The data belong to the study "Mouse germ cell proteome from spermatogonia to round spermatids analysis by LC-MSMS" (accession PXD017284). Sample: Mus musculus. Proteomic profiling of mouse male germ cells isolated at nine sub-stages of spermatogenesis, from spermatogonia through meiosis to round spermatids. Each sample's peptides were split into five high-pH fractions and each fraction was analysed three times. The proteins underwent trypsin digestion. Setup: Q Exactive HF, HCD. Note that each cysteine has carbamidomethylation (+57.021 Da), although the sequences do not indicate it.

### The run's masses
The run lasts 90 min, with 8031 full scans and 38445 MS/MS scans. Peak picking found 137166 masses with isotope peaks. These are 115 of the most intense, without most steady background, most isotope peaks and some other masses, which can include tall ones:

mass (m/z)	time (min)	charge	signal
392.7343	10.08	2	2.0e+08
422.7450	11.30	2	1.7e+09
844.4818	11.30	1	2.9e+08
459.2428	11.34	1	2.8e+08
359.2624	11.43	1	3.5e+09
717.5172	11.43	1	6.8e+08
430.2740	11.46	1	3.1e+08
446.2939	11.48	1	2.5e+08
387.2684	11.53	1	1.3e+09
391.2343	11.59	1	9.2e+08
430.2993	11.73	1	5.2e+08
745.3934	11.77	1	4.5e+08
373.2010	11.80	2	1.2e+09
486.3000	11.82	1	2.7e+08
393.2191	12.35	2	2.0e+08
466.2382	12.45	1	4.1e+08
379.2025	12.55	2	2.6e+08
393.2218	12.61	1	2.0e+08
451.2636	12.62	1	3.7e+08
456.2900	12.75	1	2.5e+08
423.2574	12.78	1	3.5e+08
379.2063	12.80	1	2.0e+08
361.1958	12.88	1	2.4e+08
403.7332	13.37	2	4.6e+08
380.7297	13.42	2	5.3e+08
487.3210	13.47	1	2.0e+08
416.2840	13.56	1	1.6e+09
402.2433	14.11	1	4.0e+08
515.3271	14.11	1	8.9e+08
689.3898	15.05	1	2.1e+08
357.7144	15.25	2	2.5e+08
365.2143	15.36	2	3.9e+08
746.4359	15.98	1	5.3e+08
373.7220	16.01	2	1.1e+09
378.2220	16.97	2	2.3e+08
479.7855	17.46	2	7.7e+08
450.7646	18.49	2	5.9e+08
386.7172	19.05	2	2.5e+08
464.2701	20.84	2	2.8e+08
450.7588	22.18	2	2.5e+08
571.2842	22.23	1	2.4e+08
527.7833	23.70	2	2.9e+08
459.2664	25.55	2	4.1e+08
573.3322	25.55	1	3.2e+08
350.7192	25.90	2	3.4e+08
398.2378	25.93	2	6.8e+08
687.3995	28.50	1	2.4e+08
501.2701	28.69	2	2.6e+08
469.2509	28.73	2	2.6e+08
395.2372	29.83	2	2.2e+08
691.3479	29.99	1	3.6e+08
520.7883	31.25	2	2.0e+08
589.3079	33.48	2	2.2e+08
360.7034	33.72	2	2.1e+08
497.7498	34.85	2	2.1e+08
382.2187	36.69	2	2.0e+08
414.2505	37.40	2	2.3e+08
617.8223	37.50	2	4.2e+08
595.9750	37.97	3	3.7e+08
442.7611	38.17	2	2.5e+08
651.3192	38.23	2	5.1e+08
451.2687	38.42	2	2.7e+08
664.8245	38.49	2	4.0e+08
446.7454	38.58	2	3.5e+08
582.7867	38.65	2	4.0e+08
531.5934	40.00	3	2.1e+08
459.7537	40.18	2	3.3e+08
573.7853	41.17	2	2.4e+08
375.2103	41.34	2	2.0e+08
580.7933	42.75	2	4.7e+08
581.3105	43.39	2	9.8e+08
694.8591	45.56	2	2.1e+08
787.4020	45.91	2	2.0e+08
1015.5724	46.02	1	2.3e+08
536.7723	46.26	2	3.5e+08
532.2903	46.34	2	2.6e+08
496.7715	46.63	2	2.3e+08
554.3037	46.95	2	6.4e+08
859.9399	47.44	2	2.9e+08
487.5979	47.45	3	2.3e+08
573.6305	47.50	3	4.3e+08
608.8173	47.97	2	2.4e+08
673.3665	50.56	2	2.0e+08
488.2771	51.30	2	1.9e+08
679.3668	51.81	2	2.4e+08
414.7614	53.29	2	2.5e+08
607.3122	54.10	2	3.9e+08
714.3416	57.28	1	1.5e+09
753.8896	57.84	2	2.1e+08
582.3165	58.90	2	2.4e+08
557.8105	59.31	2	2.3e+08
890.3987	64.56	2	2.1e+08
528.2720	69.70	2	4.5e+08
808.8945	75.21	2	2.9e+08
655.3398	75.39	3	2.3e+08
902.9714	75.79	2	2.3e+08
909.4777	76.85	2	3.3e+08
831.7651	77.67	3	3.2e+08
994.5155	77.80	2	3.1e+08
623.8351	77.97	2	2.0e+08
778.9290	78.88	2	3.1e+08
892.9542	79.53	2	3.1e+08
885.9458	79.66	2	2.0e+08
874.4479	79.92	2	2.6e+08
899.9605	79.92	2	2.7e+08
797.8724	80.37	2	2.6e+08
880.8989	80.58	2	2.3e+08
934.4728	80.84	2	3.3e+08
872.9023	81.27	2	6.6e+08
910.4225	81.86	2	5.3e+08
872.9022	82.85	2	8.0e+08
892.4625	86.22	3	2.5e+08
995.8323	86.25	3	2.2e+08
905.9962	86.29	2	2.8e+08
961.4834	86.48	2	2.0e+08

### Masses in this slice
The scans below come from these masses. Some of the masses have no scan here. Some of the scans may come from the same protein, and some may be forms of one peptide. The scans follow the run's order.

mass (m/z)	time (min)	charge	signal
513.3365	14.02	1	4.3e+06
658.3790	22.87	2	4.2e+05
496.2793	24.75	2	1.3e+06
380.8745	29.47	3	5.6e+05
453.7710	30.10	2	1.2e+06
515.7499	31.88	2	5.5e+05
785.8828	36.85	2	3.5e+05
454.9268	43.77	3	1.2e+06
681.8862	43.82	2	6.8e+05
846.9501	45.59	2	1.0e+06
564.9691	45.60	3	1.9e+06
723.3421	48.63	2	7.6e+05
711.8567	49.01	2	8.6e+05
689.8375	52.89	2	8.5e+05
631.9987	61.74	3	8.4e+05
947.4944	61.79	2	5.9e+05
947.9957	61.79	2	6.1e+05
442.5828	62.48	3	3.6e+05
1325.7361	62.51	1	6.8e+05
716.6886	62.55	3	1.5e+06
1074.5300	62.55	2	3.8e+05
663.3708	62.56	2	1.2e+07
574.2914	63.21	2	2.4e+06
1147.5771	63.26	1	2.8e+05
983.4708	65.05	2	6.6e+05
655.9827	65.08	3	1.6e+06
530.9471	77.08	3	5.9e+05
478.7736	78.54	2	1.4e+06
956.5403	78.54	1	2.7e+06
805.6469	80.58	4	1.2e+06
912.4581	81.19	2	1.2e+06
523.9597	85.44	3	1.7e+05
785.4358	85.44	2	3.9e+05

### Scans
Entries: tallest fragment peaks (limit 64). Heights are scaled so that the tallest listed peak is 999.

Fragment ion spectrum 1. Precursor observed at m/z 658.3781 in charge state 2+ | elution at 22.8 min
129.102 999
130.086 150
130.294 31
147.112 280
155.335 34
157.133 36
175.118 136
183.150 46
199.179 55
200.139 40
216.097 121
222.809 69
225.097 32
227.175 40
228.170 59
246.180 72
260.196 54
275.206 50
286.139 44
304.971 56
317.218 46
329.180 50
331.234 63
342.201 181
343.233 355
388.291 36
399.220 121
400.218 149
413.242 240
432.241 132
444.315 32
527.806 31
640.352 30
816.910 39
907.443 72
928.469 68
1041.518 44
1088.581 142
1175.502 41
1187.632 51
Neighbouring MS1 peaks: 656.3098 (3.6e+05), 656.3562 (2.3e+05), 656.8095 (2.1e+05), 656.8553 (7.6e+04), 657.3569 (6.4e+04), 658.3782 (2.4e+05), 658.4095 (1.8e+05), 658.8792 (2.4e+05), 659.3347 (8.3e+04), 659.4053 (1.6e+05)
Peptide: KVTQELNDLKK (likely)
Source protein: CDK5 regulatory subunit-associated protein 2 (Cdk5rap2, Q8K389), if the peptide is right
Peak annotations: 129.102 y1-H2O, 130.086 y1-NH3, 147.112 y1, 228.170 b2, 275.206 y2, 388.291 y3, 928.469 b8, 1088.581 y9

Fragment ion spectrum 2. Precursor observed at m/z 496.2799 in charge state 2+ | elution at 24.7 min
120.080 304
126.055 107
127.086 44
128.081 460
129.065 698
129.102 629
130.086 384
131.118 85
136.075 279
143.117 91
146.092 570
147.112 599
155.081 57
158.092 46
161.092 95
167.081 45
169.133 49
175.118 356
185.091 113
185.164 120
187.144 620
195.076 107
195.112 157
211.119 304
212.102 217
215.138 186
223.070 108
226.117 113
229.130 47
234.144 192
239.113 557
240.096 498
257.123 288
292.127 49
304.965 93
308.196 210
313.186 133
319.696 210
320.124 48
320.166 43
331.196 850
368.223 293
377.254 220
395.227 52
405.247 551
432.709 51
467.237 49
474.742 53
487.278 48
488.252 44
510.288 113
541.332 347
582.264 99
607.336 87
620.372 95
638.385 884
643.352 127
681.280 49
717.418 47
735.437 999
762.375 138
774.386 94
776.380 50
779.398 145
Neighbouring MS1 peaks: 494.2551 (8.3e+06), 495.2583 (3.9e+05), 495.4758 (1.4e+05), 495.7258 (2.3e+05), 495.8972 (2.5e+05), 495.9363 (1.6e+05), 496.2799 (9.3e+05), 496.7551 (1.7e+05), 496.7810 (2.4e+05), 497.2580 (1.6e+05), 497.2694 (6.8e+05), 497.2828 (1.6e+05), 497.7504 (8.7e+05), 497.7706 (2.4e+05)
Peptide: QQPPPLPSK (near certain)
Source protein: Dedicator of cytokinesis protein 1 (Dock1, Q8BUR4)
Peak annotations: 129.102 y1-H2O, 130.086 y1-NH3, 147.112 y1, 167.081 internal PS-H2O, 185.091 internal PS, 195.112 internal PP, 226.117 internal QP, 229.130 a2, 234.144 y2, 239.113 b2-H2O, 240.096 b2-NH3, 257.123 b2, 308.196 internal PPL, 313.186 y3-H2O, 319.696 y6(2+), 331.196 y3, 368.223 y7(2+), 395.227 internal PLPS, 405.247 internal PPPL, 487.278 precursor-H2O(2+), 541.332 y5, 620.372 y6-H2O, 638.385 y6, 643.352 b6-H2O, 735.437 y7

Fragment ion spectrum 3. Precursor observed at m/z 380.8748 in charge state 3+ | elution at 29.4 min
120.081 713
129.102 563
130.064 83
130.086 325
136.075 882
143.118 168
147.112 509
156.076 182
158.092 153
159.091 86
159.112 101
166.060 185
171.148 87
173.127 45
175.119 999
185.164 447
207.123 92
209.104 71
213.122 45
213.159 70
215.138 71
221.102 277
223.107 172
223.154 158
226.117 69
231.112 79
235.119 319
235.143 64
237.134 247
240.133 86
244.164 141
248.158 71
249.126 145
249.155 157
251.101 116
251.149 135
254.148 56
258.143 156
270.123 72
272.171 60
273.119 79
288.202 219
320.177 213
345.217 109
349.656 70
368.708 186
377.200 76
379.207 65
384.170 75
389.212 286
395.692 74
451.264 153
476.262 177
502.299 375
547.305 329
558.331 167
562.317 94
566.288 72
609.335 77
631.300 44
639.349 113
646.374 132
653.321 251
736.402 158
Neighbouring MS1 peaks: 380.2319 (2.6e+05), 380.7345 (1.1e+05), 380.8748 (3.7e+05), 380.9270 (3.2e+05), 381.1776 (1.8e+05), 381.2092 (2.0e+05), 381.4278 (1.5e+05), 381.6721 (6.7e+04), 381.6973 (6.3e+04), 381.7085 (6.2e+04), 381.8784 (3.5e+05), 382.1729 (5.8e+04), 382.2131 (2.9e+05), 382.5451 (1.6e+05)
Peptide: KEFPHLVDR (near certain)
Source protein: Dedicator of cytokinesis protein 1 (Dock1, Q8BUR4)
Peak annotations: 120.081 imm F, 158.092 y1-NH3, 175.119 y1, 240.133 b2-H2O, 258.143 b2, 273.119 y2-NH3, 320.177 y5(2+), 368.708 y6(2+), 389.212 y3, 502.299 y4, 639.349 y5, 736.402 y6

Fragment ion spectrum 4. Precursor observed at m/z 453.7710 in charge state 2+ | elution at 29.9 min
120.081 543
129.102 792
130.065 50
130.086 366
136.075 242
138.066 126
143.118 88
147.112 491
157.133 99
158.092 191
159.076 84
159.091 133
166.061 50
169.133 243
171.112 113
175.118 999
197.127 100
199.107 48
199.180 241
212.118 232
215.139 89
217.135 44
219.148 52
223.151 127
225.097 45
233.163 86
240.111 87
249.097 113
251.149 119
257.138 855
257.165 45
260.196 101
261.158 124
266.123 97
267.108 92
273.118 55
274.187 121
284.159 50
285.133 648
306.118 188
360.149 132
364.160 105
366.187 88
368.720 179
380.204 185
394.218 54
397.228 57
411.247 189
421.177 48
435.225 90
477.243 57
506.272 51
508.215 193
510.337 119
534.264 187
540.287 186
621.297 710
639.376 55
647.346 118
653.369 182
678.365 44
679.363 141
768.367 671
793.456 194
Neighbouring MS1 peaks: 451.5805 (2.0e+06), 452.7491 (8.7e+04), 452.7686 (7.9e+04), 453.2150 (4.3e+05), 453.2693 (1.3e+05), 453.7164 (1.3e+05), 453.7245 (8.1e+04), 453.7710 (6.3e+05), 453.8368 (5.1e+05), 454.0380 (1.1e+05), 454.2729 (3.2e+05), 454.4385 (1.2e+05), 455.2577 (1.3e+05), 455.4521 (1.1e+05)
Peptide: LGPEHIIK (near certain)
Source protein: E1A-binding protein p400 (Ep400, Q8CHI8)
Peak annotations: 129.102 y1-H2O, 130.086 y1-NH3, 143.118 a2, 147.112 y1, 171.112 b2, 260.196 y2, 368.720 y6(2+), 397.228 y7(2+), 506.272 a5, 510.337 y4, 534.264 b5, 639.376 y5, 647.346 b6, 793.456 y7

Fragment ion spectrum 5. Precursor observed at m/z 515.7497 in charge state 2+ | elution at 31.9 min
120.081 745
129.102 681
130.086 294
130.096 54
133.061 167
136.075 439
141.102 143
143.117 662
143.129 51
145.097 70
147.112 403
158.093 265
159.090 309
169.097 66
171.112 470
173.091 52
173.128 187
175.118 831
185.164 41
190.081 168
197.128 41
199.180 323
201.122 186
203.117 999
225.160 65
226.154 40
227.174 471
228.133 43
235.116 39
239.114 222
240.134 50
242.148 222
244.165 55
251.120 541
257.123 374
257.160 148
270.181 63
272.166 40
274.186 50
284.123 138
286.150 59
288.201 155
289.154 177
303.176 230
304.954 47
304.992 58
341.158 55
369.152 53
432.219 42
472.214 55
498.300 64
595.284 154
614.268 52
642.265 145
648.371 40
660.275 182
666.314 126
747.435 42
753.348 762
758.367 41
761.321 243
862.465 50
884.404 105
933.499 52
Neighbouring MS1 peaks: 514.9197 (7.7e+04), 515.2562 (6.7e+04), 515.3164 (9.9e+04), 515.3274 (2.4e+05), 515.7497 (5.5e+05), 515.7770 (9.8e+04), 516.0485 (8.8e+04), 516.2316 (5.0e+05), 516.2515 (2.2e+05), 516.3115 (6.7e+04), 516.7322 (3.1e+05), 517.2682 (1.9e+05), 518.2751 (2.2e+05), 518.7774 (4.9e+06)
Peptide: GLVTGMSQHT (near certain)
Source protein: Exocyst complex component 6 (Exoc6, Q8R313)
Peak annotations: 143.117 a2, 171.112 b2, 239.114 y2-H2O, 257.123 y2, 270.181 b3, 472.214 y4, 642.265 y6-H2O, 660.275 y6, 761.321 y7
Likely interfering peptide: FMSAYEQR [z=2] - 175.118 y1, 303.176 y2, 432.219 y3, 595.284 y4, 666.314 y5, 753.348 y6

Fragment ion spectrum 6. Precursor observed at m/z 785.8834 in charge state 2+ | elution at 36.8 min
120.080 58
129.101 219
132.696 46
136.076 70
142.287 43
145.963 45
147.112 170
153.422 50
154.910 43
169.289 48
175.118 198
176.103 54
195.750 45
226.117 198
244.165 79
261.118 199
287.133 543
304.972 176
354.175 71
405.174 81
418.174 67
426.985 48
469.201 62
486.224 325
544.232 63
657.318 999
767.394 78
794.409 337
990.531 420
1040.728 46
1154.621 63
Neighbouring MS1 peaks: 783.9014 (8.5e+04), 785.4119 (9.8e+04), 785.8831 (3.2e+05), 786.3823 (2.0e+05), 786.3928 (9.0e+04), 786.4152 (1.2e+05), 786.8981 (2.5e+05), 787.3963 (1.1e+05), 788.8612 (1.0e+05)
Peptide: TGQMYPVPANHLDK (very likely)
Source protein: DNA replication ATP-dependent helicase/nuclease DNA2 (Dna2, Q6ZQJ5)
Peak annotations: 129.101 y1-H2O, 136.076 imm Y, 147.112 y1, 287.133 b3, 418.174 b4, 794.409 y7, 990.531 y9

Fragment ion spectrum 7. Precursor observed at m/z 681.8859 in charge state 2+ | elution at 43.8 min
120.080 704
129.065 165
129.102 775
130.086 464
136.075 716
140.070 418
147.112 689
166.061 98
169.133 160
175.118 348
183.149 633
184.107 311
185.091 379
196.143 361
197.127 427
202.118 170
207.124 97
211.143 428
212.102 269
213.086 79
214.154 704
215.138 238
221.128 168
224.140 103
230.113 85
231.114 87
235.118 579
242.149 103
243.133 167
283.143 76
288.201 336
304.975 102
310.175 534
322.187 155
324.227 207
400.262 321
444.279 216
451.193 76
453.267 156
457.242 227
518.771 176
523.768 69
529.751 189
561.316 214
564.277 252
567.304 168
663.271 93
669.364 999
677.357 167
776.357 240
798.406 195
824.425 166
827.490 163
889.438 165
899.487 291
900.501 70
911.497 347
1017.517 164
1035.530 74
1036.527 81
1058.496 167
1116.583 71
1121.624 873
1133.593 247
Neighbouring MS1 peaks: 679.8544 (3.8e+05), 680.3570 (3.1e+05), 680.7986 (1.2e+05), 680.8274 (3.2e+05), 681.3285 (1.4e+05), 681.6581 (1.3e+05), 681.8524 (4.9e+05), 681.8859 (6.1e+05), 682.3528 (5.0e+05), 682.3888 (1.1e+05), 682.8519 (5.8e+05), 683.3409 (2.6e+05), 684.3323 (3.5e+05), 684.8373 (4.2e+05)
Peptide: QLPILEPGDKPR (near certain)
Source protein: Rab9 effector protein with kelch motifs (Rabepk, Q8VCH5)
Peak annotations: 175.118 y1, 214.154 a2, 224.140 b2-H2O, 242.149 b2, 324.227 internal LPI, 400.262 y3, 453.267 internal PILE, 561.316 y10(2+), 669.364 y6, 798.406 y7, 911.497 y8, 1121.624 y10

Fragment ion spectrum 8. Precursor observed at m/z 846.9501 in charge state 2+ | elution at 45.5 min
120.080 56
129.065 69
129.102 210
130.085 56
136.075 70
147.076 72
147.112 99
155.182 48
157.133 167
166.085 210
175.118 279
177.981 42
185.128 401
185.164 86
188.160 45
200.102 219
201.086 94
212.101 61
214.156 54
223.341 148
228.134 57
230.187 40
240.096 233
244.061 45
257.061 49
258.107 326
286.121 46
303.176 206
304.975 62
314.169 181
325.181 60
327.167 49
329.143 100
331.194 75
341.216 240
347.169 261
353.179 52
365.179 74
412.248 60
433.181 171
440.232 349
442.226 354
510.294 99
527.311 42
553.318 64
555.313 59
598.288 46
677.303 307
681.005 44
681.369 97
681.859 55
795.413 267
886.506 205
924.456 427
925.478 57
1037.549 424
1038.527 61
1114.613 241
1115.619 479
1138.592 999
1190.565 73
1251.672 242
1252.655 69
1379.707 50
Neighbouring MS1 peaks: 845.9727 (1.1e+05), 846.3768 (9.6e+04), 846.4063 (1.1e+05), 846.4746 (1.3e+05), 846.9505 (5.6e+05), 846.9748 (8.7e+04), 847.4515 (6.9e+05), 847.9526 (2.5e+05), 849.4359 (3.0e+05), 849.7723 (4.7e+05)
Peptide: LAEQITLENQIHQR (near certain)
Source protein: E1A-binding protein p400 (Ep400, Q8CHI8)
Peak annotations: 157.133 a2, 175.118 y1, 185.128 b2, 201.086 internal AE, 240.096 internal EQ-H2O, 258.107 internal EQ, 303.176 y2, 314.169 b3, 329.143 internal AEQ, 440.232 y3, 442.226 b4, 553.318 y4, 555.313 b5, 681.369 y5, 681.859 y11-NH3(2+), 795.413 y6, 924.456 y7, 1037.549 y8, 1138.592 y9, 1251.672 y10

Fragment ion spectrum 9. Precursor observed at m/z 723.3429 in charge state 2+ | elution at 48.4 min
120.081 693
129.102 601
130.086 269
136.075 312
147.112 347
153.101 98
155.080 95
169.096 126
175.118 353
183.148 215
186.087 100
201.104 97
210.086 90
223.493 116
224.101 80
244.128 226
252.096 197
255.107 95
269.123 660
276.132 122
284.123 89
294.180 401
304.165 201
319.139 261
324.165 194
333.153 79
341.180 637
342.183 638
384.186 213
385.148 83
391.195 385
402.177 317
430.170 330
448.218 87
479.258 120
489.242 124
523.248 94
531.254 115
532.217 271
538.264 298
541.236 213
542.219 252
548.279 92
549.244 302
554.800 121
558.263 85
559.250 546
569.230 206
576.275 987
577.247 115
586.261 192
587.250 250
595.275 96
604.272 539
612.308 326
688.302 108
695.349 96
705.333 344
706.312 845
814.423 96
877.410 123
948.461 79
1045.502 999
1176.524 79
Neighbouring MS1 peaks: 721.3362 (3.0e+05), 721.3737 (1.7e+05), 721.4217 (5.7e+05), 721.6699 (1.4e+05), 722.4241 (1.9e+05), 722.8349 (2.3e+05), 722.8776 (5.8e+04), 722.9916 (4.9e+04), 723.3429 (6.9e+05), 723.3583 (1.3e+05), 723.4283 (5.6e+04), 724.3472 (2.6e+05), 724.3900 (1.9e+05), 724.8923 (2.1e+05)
Peptide: NGPMPATNLMAGDR selected as M+1 (likely)
Source protein: DNA replication ATP-dependent helicase/nuclease DNA2 (Dna2, Q6ZQJ5), if the peptide is right
Peak annotations: 175.118 y1, 252.096 b3-NH3, 269.123 b3, 523.248 y10(2+), 532.217 y5-NH3, 549.244 y5, 877.410 y8, 948.461 y9, 1045.502 y10, 1176.524 y11

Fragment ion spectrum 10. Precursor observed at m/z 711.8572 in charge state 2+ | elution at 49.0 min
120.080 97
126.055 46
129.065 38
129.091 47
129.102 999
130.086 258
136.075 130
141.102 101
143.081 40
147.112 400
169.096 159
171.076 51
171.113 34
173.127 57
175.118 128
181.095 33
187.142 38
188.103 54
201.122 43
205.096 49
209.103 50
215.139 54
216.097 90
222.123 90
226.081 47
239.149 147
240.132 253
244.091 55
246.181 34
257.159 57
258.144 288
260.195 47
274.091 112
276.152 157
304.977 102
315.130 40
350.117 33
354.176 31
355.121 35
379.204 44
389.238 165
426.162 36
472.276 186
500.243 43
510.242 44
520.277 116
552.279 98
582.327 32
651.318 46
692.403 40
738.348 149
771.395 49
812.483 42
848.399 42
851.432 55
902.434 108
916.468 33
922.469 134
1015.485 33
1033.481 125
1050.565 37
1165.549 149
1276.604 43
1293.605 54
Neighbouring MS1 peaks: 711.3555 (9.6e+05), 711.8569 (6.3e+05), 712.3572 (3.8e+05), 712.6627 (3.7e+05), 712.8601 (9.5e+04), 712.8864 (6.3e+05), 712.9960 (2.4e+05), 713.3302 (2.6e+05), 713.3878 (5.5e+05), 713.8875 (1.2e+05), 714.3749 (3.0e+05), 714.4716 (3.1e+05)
Peptide: KQNEALSMMLEK selected as M+1 (near certain)
Source protein: CDK5 regulatory subunit-associated protein 2 (Cdk5rap2, Q8K389)
Peak annotations: 129.102 y1-H2O, 130.086 y1-NH3, 147.112 y1, 173.127 internal LS-CO, 201.122 internal LS, 216.097 internal NE-CO, 226.081 internal NE-H2O, 239.149 b2-H2O, 240.132 b2-NH3, 244.091 internal NE, 257.159 b2, 258.144 y2-H2O, 276.152 y2, 315.130 internal NEA, 350.117 internal SMM, 354.176 b3-NH3, 389.238 y3, 500.243 b4, 520.277 y4, 651.318 y5, 738.348 y6, 771.395 b7, 851.432 y7, 902.434 b8, 922.469 y8, 1033.481 b9, 1165.549 y10, 1293.605 y11

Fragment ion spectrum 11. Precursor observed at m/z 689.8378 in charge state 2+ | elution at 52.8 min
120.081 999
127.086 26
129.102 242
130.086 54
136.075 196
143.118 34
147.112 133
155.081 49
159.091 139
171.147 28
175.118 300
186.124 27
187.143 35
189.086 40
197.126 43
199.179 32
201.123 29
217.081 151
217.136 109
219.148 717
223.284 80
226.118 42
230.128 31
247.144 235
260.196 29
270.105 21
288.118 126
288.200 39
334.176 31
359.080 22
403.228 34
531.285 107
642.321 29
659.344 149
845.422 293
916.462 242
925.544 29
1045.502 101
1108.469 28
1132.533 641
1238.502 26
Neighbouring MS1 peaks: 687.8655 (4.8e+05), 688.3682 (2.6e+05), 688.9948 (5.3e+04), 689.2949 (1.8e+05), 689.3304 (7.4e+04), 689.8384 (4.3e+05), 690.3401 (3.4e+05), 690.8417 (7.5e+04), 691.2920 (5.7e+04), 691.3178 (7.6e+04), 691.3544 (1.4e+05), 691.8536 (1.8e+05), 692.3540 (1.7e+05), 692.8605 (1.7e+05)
Peptide: FVSEAWQQVER (near certain)
Source protein: MAPK regulated corepressor interacting protein 2 (Mcrip2, Q9CQB2)
Peak annotations: 120.081 imm F, 159.091 imm W, 175.118 y1, 189.086 internal SE-CO, 217.081 internal SE, 219.148 a2, 247.144 b2, 270.105 internal SEA-H2O, 288.118 internal SEA, 334.176 b3, 403.228 y3, 531.285 y4, 642.321 y5-NH3, 659.344 y5, 845.422 y6, 916.462 y7, 1045.502 y8, 1132.533 y9

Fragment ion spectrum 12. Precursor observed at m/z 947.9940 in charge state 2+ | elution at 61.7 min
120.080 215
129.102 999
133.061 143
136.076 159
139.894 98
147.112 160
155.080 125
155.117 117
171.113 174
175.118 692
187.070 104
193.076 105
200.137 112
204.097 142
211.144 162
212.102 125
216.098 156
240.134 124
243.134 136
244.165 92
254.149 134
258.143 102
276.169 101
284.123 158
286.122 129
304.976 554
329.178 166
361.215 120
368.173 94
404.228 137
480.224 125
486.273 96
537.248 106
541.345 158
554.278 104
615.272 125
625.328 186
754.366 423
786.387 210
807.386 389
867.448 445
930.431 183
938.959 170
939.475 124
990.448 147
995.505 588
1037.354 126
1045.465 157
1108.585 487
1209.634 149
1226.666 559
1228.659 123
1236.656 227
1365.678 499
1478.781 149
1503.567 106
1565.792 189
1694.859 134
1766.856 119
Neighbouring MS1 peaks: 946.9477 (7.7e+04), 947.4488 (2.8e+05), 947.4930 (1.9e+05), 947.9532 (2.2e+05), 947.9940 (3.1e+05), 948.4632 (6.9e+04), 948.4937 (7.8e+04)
Peptide: KAESLEQLQLEYTSVR selected as M+1 (near certain)
Source protein: CDK5 regulatory subunit-associated protein 2 (Cdk5rap2, Q8K389)
Peak annotations: 136.076 imm Y, 175.118 y1, 200.137 b2, 329.178 b3, 361.215 y3, 625.328 y5, 754.366 y6, 786.387 b7, 867.448 y7, 938.959 precursor-NH3(2+), 995.505 y8, 1108.585 y9, 1236.656 y10, 1365.678 y11, 1478.781 y12, 1565.792 y13, 1694.859 y14

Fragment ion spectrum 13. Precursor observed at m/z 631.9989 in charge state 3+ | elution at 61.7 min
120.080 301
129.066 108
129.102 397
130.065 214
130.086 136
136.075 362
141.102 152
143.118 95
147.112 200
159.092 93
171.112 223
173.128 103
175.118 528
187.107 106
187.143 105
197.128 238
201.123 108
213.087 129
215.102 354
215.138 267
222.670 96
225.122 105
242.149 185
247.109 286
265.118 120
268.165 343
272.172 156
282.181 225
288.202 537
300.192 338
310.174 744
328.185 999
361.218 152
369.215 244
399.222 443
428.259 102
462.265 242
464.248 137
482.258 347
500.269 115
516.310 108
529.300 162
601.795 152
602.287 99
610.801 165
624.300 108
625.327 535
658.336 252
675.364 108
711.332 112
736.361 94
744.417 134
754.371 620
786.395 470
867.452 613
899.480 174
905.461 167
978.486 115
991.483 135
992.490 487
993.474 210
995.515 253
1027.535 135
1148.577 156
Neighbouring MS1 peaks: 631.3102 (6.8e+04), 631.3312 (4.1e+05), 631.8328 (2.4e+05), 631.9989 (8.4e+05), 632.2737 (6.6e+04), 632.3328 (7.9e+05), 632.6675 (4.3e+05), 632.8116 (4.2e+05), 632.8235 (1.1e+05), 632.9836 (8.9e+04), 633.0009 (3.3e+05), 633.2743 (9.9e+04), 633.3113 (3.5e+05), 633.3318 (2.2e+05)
Peptide: KAESLEQLQLEYTSVR (near certain)
Source protein: CDK5 regulatory subunit-associated protein 2 (Cdk5rap2, Q8K389)
Peak annotations: 136.075 imm Y, 175.118 y1, 361.218 y3, 462.265 y4, 529.300 b5, 625.327 y5, 658.336 b6, 736.361 y6-H2O, 754.371 y6, 786.395 b7, 867.452 y7, 899.480 b8, 978.486 y8-NH3, 995.515 y8, 1027.535 b9

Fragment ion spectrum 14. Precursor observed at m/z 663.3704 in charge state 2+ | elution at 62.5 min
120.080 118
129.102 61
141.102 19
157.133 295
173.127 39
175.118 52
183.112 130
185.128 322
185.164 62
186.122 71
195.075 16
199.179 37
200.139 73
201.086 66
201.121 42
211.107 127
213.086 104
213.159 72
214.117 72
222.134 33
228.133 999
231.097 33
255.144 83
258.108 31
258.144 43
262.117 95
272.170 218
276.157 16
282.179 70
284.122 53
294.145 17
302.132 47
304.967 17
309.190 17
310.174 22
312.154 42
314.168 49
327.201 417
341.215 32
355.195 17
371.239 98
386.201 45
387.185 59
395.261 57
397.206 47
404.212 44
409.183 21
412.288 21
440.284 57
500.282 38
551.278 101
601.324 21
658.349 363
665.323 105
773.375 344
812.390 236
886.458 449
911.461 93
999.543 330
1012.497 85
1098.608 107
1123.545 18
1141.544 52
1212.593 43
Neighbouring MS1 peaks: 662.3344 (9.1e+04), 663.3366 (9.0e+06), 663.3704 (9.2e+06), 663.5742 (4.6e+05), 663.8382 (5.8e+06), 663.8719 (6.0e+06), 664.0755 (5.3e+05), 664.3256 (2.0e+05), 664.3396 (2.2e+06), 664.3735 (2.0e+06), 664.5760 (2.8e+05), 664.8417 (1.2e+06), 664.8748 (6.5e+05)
Peptide: LNVLLDGTEVPR (near certain)
Source protein: Testis expressed 13B (Tex13b, Q99MW5)
Peak annotations: 175.118 y1, 185.164 internal VL-CO, 186.122 internal NV-CO, 200.139 a2, 211.107 b2-NH3, 213.086 internal TE-H2O, 213.159 internal VL, 214.117 internal NV, 228.133 b2, 231.097 internal TE, 255.144 y2-NH3, 272.170 y2, 309.190 b3-H2O, 310.174 b3-NH3, 327.201 b3, 371.239 y3, 387.185 internal LDGT, 412.288 a4, 440.284 b4, 500.282 y4, 601.324 y5, 658.349 y6, 773.375 y7, 886.458 y8, 999.543 y9, 1098.608 y10
Likely interfering peptide: LAETVFNFQEK [z=2] - 185.128 b2, 314.168 b3, 404.212 y3, 551.278 y4, 665.323 y5, 812.390 y6, 911.461 y7, 1141.544 y9

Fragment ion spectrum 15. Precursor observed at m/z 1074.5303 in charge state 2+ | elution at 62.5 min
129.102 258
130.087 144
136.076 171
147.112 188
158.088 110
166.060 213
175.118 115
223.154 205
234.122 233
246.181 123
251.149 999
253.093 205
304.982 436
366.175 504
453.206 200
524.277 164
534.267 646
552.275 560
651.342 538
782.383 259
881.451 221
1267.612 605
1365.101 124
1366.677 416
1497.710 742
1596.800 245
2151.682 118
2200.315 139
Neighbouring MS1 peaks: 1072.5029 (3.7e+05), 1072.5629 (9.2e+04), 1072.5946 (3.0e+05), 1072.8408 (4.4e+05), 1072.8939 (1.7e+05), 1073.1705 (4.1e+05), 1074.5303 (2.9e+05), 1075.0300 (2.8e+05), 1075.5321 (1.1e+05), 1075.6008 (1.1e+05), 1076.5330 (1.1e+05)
Peptide: LHDSVVMVTQESDNSFLVK (near certain)
Source protein: Adipose-secreted signaling protein (Adissp, Q9D1K7)
Peak annotations: 129.102 y1-H2O, 130.087 y1-NH3, 147.112 y1, 223.154 a2, 246.181 y2, 251.149 b2, 253.093 internal HD, 366.175 b3, 453.206 b4, 524.277 a5, 534.267 b5-H2O, 552.275 b5, 651.342 b6, 782.383 b7, 881.451 b8, 1267.612 y11, 1366.677 y12, 1497.710 y13, 1596.800 y14

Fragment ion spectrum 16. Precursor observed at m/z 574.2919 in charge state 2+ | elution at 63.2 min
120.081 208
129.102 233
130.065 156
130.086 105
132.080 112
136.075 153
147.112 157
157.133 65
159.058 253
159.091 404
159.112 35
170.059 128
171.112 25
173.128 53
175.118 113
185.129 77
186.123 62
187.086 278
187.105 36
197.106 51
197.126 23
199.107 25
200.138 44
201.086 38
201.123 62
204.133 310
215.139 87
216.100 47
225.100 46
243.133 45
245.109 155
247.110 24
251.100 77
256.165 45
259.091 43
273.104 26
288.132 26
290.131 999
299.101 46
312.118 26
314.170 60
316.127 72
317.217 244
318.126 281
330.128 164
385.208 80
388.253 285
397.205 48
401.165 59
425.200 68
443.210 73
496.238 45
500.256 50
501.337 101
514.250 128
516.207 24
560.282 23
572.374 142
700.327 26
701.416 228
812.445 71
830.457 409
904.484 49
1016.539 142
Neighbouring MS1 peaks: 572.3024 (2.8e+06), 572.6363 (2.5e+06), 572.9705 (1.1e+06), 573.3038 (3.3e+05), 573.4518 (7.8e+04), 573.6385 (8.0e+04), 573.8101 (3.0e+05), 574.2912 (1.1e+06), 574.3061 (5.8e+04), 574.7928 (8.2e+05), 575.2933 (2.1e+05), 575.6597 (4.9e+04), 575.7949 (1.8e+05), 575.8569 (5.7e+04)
Peptide: MWEEAIALGK (near certain)
Source protein: Dedicator of cytokinesis protein 1 (Dock1, Q8BUR4)
Peak annotations: 129.102 y1-H2O, 130.086 y1-NH3, 147.112 y1, 157.133 internal AI-CO, 159.091 imm W, 171.112 internal LG, 185.129 internal AI, 186.123 y2-H2O, 187.105 y2-NH3, 201.086 internal EA, 204.133 y2, 256.165 internal AIA, 259.091 internal EE, 288.132 internal WE-CO, 290.131 a2, 312.118 internal EEA-H2O, 314.170 internal EAI, 316.127 internal WE, 317.217 y3, 318.126 b2, 330.128 internal EEA, 385.208 internal EAIA, 388.253 y4, 443.210 internal EEAI, 500.256 y9-NH3(2+), 501.337 y5, 516.207 internal WEEA, 572.374 y6, 701.416 y7, 812.445 y8-H2O, 830.457 y8, 1016.539 y9

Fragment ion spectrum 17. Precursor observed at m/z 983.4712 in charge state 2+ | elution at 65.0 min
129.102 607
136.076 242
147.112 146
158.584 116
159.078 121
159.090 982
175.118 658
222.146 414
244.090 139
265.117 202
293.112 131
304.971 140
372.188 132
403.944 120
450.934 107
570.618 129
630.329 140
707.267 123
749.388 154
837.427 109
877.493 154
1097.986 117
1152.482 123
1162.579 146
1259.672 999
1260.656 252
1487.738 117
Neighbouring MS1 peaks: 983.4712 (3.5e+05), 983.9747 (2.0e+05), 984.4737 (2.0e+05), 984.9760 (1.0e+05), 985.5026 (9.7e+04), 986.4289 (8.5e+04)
Peptide: EYWNNPGLDKGEQFLR (very likely)
Source protein: Protein KRI1 homolog (Kri1, F6WIU1)
Peak annotations: 136.076 imm Y, 159.090 imm W, 175.118 y1, 265.117 a2, 293.112 b2, 630.329 y11(2+), 707.267 b5, 749.388 y6, 837.427 y14(2+), 877.493 y7, 1259.672 y11, 1487.738 y13

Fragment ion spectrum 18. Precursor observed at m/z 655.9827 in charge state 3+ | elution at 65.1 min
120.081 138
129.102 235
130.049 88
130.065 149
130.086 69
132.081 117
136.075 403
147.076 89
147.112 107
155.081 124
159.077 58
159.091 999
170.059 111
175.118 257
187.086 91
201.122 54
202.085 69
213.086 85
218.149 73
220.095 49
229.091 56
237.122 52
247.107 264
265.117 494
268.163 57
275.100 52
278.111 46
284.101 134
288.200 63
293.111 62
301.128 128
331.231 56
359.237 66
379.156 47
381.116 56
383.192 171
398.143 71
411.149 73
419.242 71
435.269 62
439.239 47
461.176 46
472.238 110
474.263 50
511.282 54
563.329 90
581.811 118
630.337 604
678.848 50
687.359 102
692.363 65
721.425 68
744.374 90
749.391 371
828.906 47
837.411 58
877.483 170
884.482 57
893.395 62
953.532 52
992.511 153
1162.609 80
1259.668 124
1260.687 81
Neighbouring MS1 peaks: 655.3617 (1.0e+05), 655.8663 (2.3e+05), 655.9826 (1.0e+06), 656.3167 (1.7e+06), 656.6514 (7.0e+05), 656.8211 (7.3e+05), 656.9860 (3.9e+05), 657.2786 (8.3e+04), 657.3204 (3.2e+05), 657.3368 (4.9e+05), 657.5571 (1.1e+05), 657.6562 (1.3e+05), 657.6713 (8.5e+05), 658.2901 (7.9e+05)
Same neutral mass as scan 17, in a different charge state and at about the same time. Shared peaks include scan 17's b2, y1, y6, y7, y11, y11(2+) and y14(2+).
Peptide: EYWNNPGLDKGEQFLR (near certain)
Source protein: Protein KRI1 homolog (Kri1, F6WIU1)
Peak annotations: 120.081 imm F, 136.075 imm Y, 155.081 internal PG, 159.091 imm W, 175.118 y1, 229.091 internal NN, 265.117 a2, 268.163 internal PGL, 275.100 b2-H2O, 288.200 y2, 293.111 b2, 301.128 internal WN, 383.192 internal PGLD, 435.269 y3, 461.176 b3-H2O, 511.282 internal PGLDK, 563.329 y4, 581.811 y10(2+), 630.337 y11(2+), 678.848 y12-NH3(2+), 687.359 y12(2+), 692.363 y5, 744.374 y13(2+), 749.391 y6, 828.906 y14-NH3(2+), 837.411 y14(2+), 877.483 y7, 992.511 y8, 1162.609 y10, 1259.668 y11

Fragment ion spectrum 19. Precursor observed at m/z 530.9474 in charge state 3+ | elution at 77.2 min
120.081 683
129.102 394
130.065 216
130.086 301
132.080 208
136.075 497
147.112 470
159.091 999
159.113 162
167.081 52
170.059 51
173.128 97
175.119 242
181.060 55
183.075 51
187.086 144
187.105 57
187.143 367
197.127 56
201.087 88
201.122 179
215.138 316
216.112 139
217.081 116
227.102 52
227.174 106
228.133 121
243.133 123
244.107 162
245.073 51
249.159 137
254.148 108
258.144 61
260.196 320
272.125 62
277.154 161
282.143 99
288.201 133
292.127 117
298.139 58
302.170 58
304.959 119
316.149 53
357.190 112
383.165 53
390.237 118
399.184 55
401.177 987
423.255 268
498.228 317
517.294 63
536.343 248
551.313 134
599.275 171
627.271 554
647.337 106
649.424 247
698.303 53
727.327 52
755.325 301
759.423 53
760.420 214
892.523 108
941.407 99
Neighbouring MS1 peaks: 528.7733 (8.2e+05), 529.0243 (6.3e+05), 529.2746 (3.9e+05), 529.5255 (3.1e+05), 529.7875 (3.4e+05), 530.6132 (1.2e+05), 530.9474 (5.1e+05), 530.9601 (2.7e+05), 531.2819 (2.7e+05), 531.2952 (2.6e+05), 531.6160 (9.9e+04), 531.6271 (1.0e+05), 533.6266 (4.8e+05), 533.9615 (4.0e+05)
Peptide: REDPEAGWLLYLK selected as M+1 (near certain)
Source protein: DNA replication ATP-dependent helicase/nuclease DNA2 (Dna2, Q6ZQJ5)
Peak annotations: 129.102 y1-H2O, 130.086 y1-NH3, 136.075 imm Y, 147.112 y1, 159.091 imm W, 183.075 internal EA-H2O, 201.087 internal EA, 216.112 internal GW-CO, 227.102 internal PE, 227.174 internal LL, 244.107 internal GW, 249.159 internal LY-CO, 260.196 y2, 277.154 internal LY, 298.139 internal PEA, 357.190 internal GWL, 383.165 b3-H2O, 390.237 internal LLY, 401.177 b3, 423.255 y3, 498.228 b4, 536.343 y4, 599.275 a5, 627.271 b5, 649.424 y5, 698.303 b6, 755.325 b7, 892.523 y7, 941.407 b8

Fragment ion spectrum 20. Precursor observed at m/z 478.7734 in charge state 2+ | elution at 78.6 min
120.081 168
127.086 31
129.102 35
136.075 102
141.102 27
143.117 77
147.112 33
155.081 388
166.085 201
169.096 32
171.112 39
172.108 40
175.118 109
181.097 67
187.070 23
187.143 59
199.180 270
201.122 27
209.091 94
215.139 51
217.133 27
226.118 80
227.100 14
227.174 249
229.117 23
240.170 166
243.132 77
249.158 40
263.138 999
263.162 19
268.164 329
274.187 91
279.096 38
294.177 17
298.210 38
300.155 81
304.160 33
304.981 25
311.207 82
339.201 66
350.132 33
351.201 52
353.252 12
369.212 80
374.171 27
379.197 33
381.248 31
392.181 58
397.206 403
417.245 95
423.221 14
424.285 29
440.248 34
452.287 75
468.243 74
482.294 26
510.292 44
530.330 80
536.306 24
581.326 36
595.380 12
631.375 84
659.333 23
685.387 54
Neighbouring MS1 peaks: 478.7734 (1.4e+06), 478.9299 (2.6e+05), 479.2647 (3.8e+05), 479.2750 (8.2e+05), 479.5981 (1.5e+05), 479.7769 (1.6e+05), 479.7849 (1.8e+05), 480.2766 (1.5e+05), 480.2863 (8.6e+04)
Peptide: ILAPGIEPF (near certain)
Source protein: Clustered mitochondria protein homolog (Cluh, Q5SW19)
Peak annotations: 120.081 imm F, 166.085 y1, 199.180 a2, 226.118 internal APG, 227.174 b2, 263.138 y2, 268.164 internal PGI, 298.210 b3, 300.155 internal GIE, 339.201 internal LAPG, 374.171 y3-H2O, 392.181 y3, 397.206 internal PGIE, 452.287 b5, 659.333 y6

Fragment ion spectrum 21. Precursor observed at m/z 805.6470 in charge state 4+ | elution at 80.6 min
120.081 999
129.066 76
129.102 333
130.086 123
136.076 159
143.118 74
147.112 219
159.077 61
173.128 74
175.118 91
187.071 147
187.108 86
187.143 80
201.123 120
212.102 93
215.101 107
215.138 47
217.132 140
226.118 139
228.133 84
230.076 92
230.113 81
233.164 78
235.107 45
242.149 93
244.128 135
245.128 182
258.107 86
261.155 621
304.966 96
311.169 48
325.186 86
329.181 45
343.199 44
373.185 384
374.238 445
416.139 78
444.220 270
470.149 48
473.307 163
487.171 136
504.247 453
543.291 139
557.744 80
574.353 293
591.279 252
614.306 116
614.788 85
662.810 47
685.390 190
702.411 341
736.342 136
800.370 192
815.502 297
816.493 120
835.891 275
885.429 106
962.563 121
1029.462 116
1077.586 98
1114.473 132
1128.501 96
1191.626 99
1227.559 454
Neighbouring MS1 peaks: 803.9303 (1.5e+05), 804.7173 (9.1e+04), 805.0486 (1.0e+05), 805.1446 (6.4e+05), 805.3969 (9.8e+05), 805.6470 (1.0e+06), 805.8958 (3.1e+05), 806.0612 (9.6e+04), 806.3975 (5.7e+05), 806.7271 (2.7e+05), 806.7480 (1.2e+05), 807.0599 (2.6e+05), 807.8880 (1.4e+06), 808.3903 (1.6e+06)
Peptide: VDDEDKQHFIPFQAVAGENDFLQTVINK selected as M+2 (near certain)
Source protein: Dedicator of cytokinesis protein 1 (Dock1, Q8BUR4)
Peak annotations: 120.081 imm F, 129.066 internal AG, 129.102 y1-H2O, 130.086 y1-NH3, 147.112 y1, 159.077 internal GE-CO, 173.128 internal TV-CO, 187.071 internal GE, 187.108 a2, 201.123 internal TV, 212.102 internal QT-H2O, 215.101 b2, 217.132 internal PF-CO, 228.133 internal IN, 230.076 internal ND, 230.113 internal QT, 242.149 internal LQ, 244.128 y2-NH3, 245.128 internal PF, 258.107 internal AGE, 261.155 y2, 311.169 internal QTV-H2O, 329.181 internal QTV, 343.199 y6-NH3(2+), 373.185 internal PFQ, 374.238 y3, 416.139 internal GEND, 444.220 internal PFQA, 473.307 y4, 543.291 internal PFQAV, 557.744 b9(2+), 574.353 y5, 662.810 b11(2+), 685.390 y6-NH3, 702.411 y6, 736.342 b12(2+), 800.370 b13(2+), 815.502 y7, 835.891 b14(2+), 885.429 b15(2+), 962.563 y8, 1077.586 y9, 1114.473 b9, 1128.501 b20(2+), 1191.626 y10, 1227.559 b10

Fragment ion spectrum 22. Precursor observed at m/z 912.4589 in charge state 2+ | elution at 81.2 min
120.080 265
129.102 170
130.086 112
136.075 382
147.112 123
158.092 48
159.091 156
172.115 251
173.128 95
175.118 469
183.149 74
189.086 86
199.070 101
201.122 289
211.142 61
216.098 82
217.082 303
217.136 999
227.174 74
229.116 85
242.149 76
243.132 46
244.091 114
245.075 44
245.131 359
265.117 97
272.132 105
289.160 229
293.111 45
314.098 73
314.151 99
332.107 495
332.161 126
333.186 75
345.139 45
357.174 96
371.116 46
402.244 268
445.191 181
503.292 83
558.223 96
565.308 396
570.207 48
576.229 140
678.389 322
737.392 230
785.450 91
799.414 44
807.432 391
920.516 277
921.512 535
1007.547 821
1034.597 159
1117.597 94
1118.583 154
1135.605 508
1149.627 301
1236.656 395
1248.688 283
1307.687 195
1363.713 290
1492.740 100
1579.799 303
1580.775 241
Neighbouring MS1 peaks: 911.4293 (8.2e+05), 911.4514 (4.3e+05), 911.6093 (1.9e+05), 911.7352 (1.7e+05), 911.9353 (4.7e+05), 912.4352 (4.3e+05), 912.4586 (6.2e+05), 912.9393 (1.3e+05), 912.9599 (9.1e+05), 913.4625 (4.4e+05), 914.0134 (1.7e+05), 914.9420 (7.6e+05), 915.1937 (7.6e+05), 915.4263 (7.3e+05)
Peptide: MLSEDLQSLELYINR (near certain)
Source protein: Intraflagellar transport protein 140 homolog (Ift140, E9PY46)
Peak annotations: 136.075 imm Y, 158.092 y1-NH3, 173.128 internal LS-CO, 175.118 y1, 189.086 internal SE-CO, 199.070 internal SE-H2O, 201.122 internal LS, 216.098 internal QS, 217.082 internal SE, 217.136 a2, 229.116 internal DL, 242.149 internal LQ, 243.132 internal LE, 245.075 internal ED, 245.131 b2, 272.132 y2-NH3, 289.160 y2, 314.098 internal SED-H2O, 314.151 b3-H2O, 332.107 internal SED, 332.161 b3, 357.174 internal DLQ, 402.244 y3, 445.191 internal LSED, 558.223 b5-H2O, 565.308 y4, 576.229 b5, 678.389 y5, 807.432 y6, 920.516 y7, 1007.547 y8, 1117.597 y9-H2O, 1118.583 y9-NH3, 1135.605 y9, 1248.688 y10, 1363.713 y11, 1579.799 y13

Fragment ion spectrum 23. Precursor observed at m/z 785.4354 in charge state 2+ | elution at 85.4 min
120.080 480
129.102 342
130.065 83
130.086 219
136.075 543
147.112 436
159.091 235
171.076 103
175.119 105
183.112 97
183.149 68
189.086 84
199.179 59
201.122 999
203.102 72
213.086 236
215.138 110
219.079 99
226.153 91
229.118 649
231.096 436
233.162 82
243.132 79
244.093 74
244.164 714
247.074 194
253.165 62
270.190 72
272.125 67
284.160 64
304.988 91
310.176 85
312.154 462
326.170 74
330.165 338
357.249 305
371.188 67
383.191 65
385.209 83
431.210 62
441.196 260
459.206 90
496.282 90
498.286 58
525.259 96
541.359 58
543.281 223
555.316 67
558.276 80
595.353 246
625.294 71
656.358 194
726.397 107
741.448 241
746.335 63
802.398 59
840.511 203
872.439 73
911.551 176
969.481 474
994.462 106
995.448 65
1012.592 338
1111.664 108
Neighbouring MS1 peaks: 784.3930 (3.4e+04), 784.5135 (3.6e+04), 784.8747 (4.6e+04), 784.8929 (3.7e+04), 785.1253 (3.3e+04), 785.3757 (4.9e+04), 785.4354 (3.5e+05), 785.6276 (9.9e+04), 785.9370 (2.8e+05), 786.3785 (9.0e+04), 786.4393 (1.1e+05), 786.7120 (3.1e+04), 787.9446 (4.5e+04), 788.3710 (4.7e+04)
Peptide: DITEVTAVAEAILPK (near certain)
Source protein: E1A-binding protein p400 (Ep400, Q8CHI8)
Peak annotations: 129.102 y1-H2O, 130.086 y1-NH3, 147.112 y1, 201.122 a2, 203.102 internal TE-CO, 213.086 internal TE-H2O, 215.138 internal IT, 226.153 y2-H2O, 229.118 b2, 231.096 internal TE, 244.164 y2, 312.154 b3-H2O, 330.165 b3, 357.249 y3, 371.188 internal AVAE, 385.209 internal AEAI, 431.210 a4, 441.196 b4-H2O, 459.206 b4, 498.286 y10-NH3(2+), 558.276 b5, 741.448 y7, 840.511 y8, 911.551 y9, 1012.592 y10, 1111.664 y11

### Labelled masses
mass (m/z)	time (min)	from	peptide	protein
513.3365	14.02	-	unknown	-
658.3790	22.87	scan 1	KVTQELNDLKK (uncertain)	Cdk5rap2, if the peptide is right
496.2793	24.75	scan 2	QQPPPLPSK	Dock1
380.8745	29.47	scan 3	KEFPHLVDR	Dock1
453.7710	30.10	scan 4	LGPEHIIK	Ep400
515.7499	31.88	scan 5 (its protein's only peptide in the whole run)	GLVTGMSQHT	Exoc6 (rests on one peptide)
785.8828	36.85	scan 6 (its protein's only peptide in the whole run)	TGQMYPVPANHLDK	Dna2 (rests on one peptide)
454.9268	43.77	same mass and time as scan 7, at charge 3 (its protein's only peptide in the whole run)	QLPILEPGDKPR	Rabepk (rests on one peptide)
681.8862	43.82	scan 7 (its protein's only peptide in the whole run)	QLPILEPGDKPR	Rabepk (rests on one peptide)
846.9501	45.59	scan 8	LAEQITLENQIHQR	Ep400
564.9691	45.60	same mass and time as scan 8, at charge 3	LAEQITLENQIHQR	Ep400
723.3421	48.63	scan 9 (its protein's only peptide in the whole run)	NGPMPATNLMAGDR selected as M+1 (uncertain)	Dna2, if the peptide is right (rests on one peptide)
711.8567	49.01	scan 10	KQNEALSMMLEK selected as M+1	Cdk5rap2
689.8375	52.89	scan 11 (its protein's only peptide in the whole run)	FVSEAWQQVER	Mcrip2 (rests on one peptide)
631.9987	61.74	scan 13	KAESLEQLQLEYTSVR	Cdk5rap2
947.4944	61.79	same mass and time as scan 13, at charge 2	KAESLEQLQLEYTSVR	Cdk5rap2
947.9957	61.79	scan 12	KAESLEQLQLEYTSVR selected as M+1	Cdk5rap2
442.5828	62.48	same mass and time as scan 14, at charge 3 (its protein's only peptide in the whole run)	LNVLLDGTEVPR	Tex13b (rests on one peptide)
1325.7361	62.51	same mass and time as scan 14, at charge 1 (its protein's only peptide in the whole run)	LNVLLDGTEVPR	Tex13b (rests on one peptide)
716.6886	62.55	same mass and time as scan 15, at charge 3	LHDSVVMVTQESDNSFLVK	Adissp
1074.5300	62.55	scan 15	LHDSVVMVTQESDNSFLVK	Adissp
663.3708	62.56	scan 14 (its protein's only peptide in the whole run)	LNVLLDGTEVPR	Tex13b (rests on one peptide)
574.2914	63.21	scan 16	MWEEAIALGK	Dock1
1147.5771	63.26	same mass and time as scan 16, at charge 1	MWEEAIALGK	Dock1
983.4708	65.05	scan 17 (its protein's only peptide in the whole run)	EYWNNPGLDKGEQFLR	Kri1 (rests on one peptide)
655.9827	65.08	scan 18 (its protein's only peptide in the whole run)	EYWNNPGLDKGEQFLR	Kri1 (rests on one peptide)
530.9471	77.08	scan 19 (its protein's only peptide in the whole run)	REDPEAGWLLYLK selected as M+1	Dna2 (rests on one peptide)
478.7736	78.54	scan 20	ILAPGIEPF	Cluh
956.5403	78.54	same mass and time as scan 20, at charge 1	ILAPGIEPF	Cluh
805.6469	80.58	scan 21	VDDEDKQHFIPFQAVAGENDFLQTVINK selected as M+2	Dock1
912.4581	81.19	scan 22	MLSEDLQSLELYINR	Ift140
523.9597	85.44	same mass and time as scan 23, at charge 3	DITEVTAVAEAILPK	Ep400
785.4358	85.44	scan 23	DITEVTAVAEAILPK	Ep400

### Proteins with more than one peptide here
- Scans 2, 3, 16 and 21: 4 peptides of Dedicator of cytokinesis protein 1 (Dock1, Q8BUR4). These scans cover residues 340-367, 397-405, 1289-1298 and 1835-1843 of its 1865 residues.
- Scans 4, 8 and 23: 3 peptides of E1A-binding protein p400 (Ep400, Q8CHI8). These scans cover residues 770-783, 1055-1069 and 2723-2730 of its 3072 residues.
- Scans 6 and 19: 2 peptides of DNA replication ATP-dependent helicase/nuclease DNA2 (Dna2, Q6ZQJ5). These scans cover residues 326-352 of its 1062 residues. Scan 9 may belong here too.
- Scans 10, 12 and 13: 2 peptides of CDK5 regulatory subunit-associated protein 2 (Cdk5rap2, Q8K389). These scans cover residues 1464-1475 and 1494-1509 of its 1822 residues. Scan 1 may belong here too.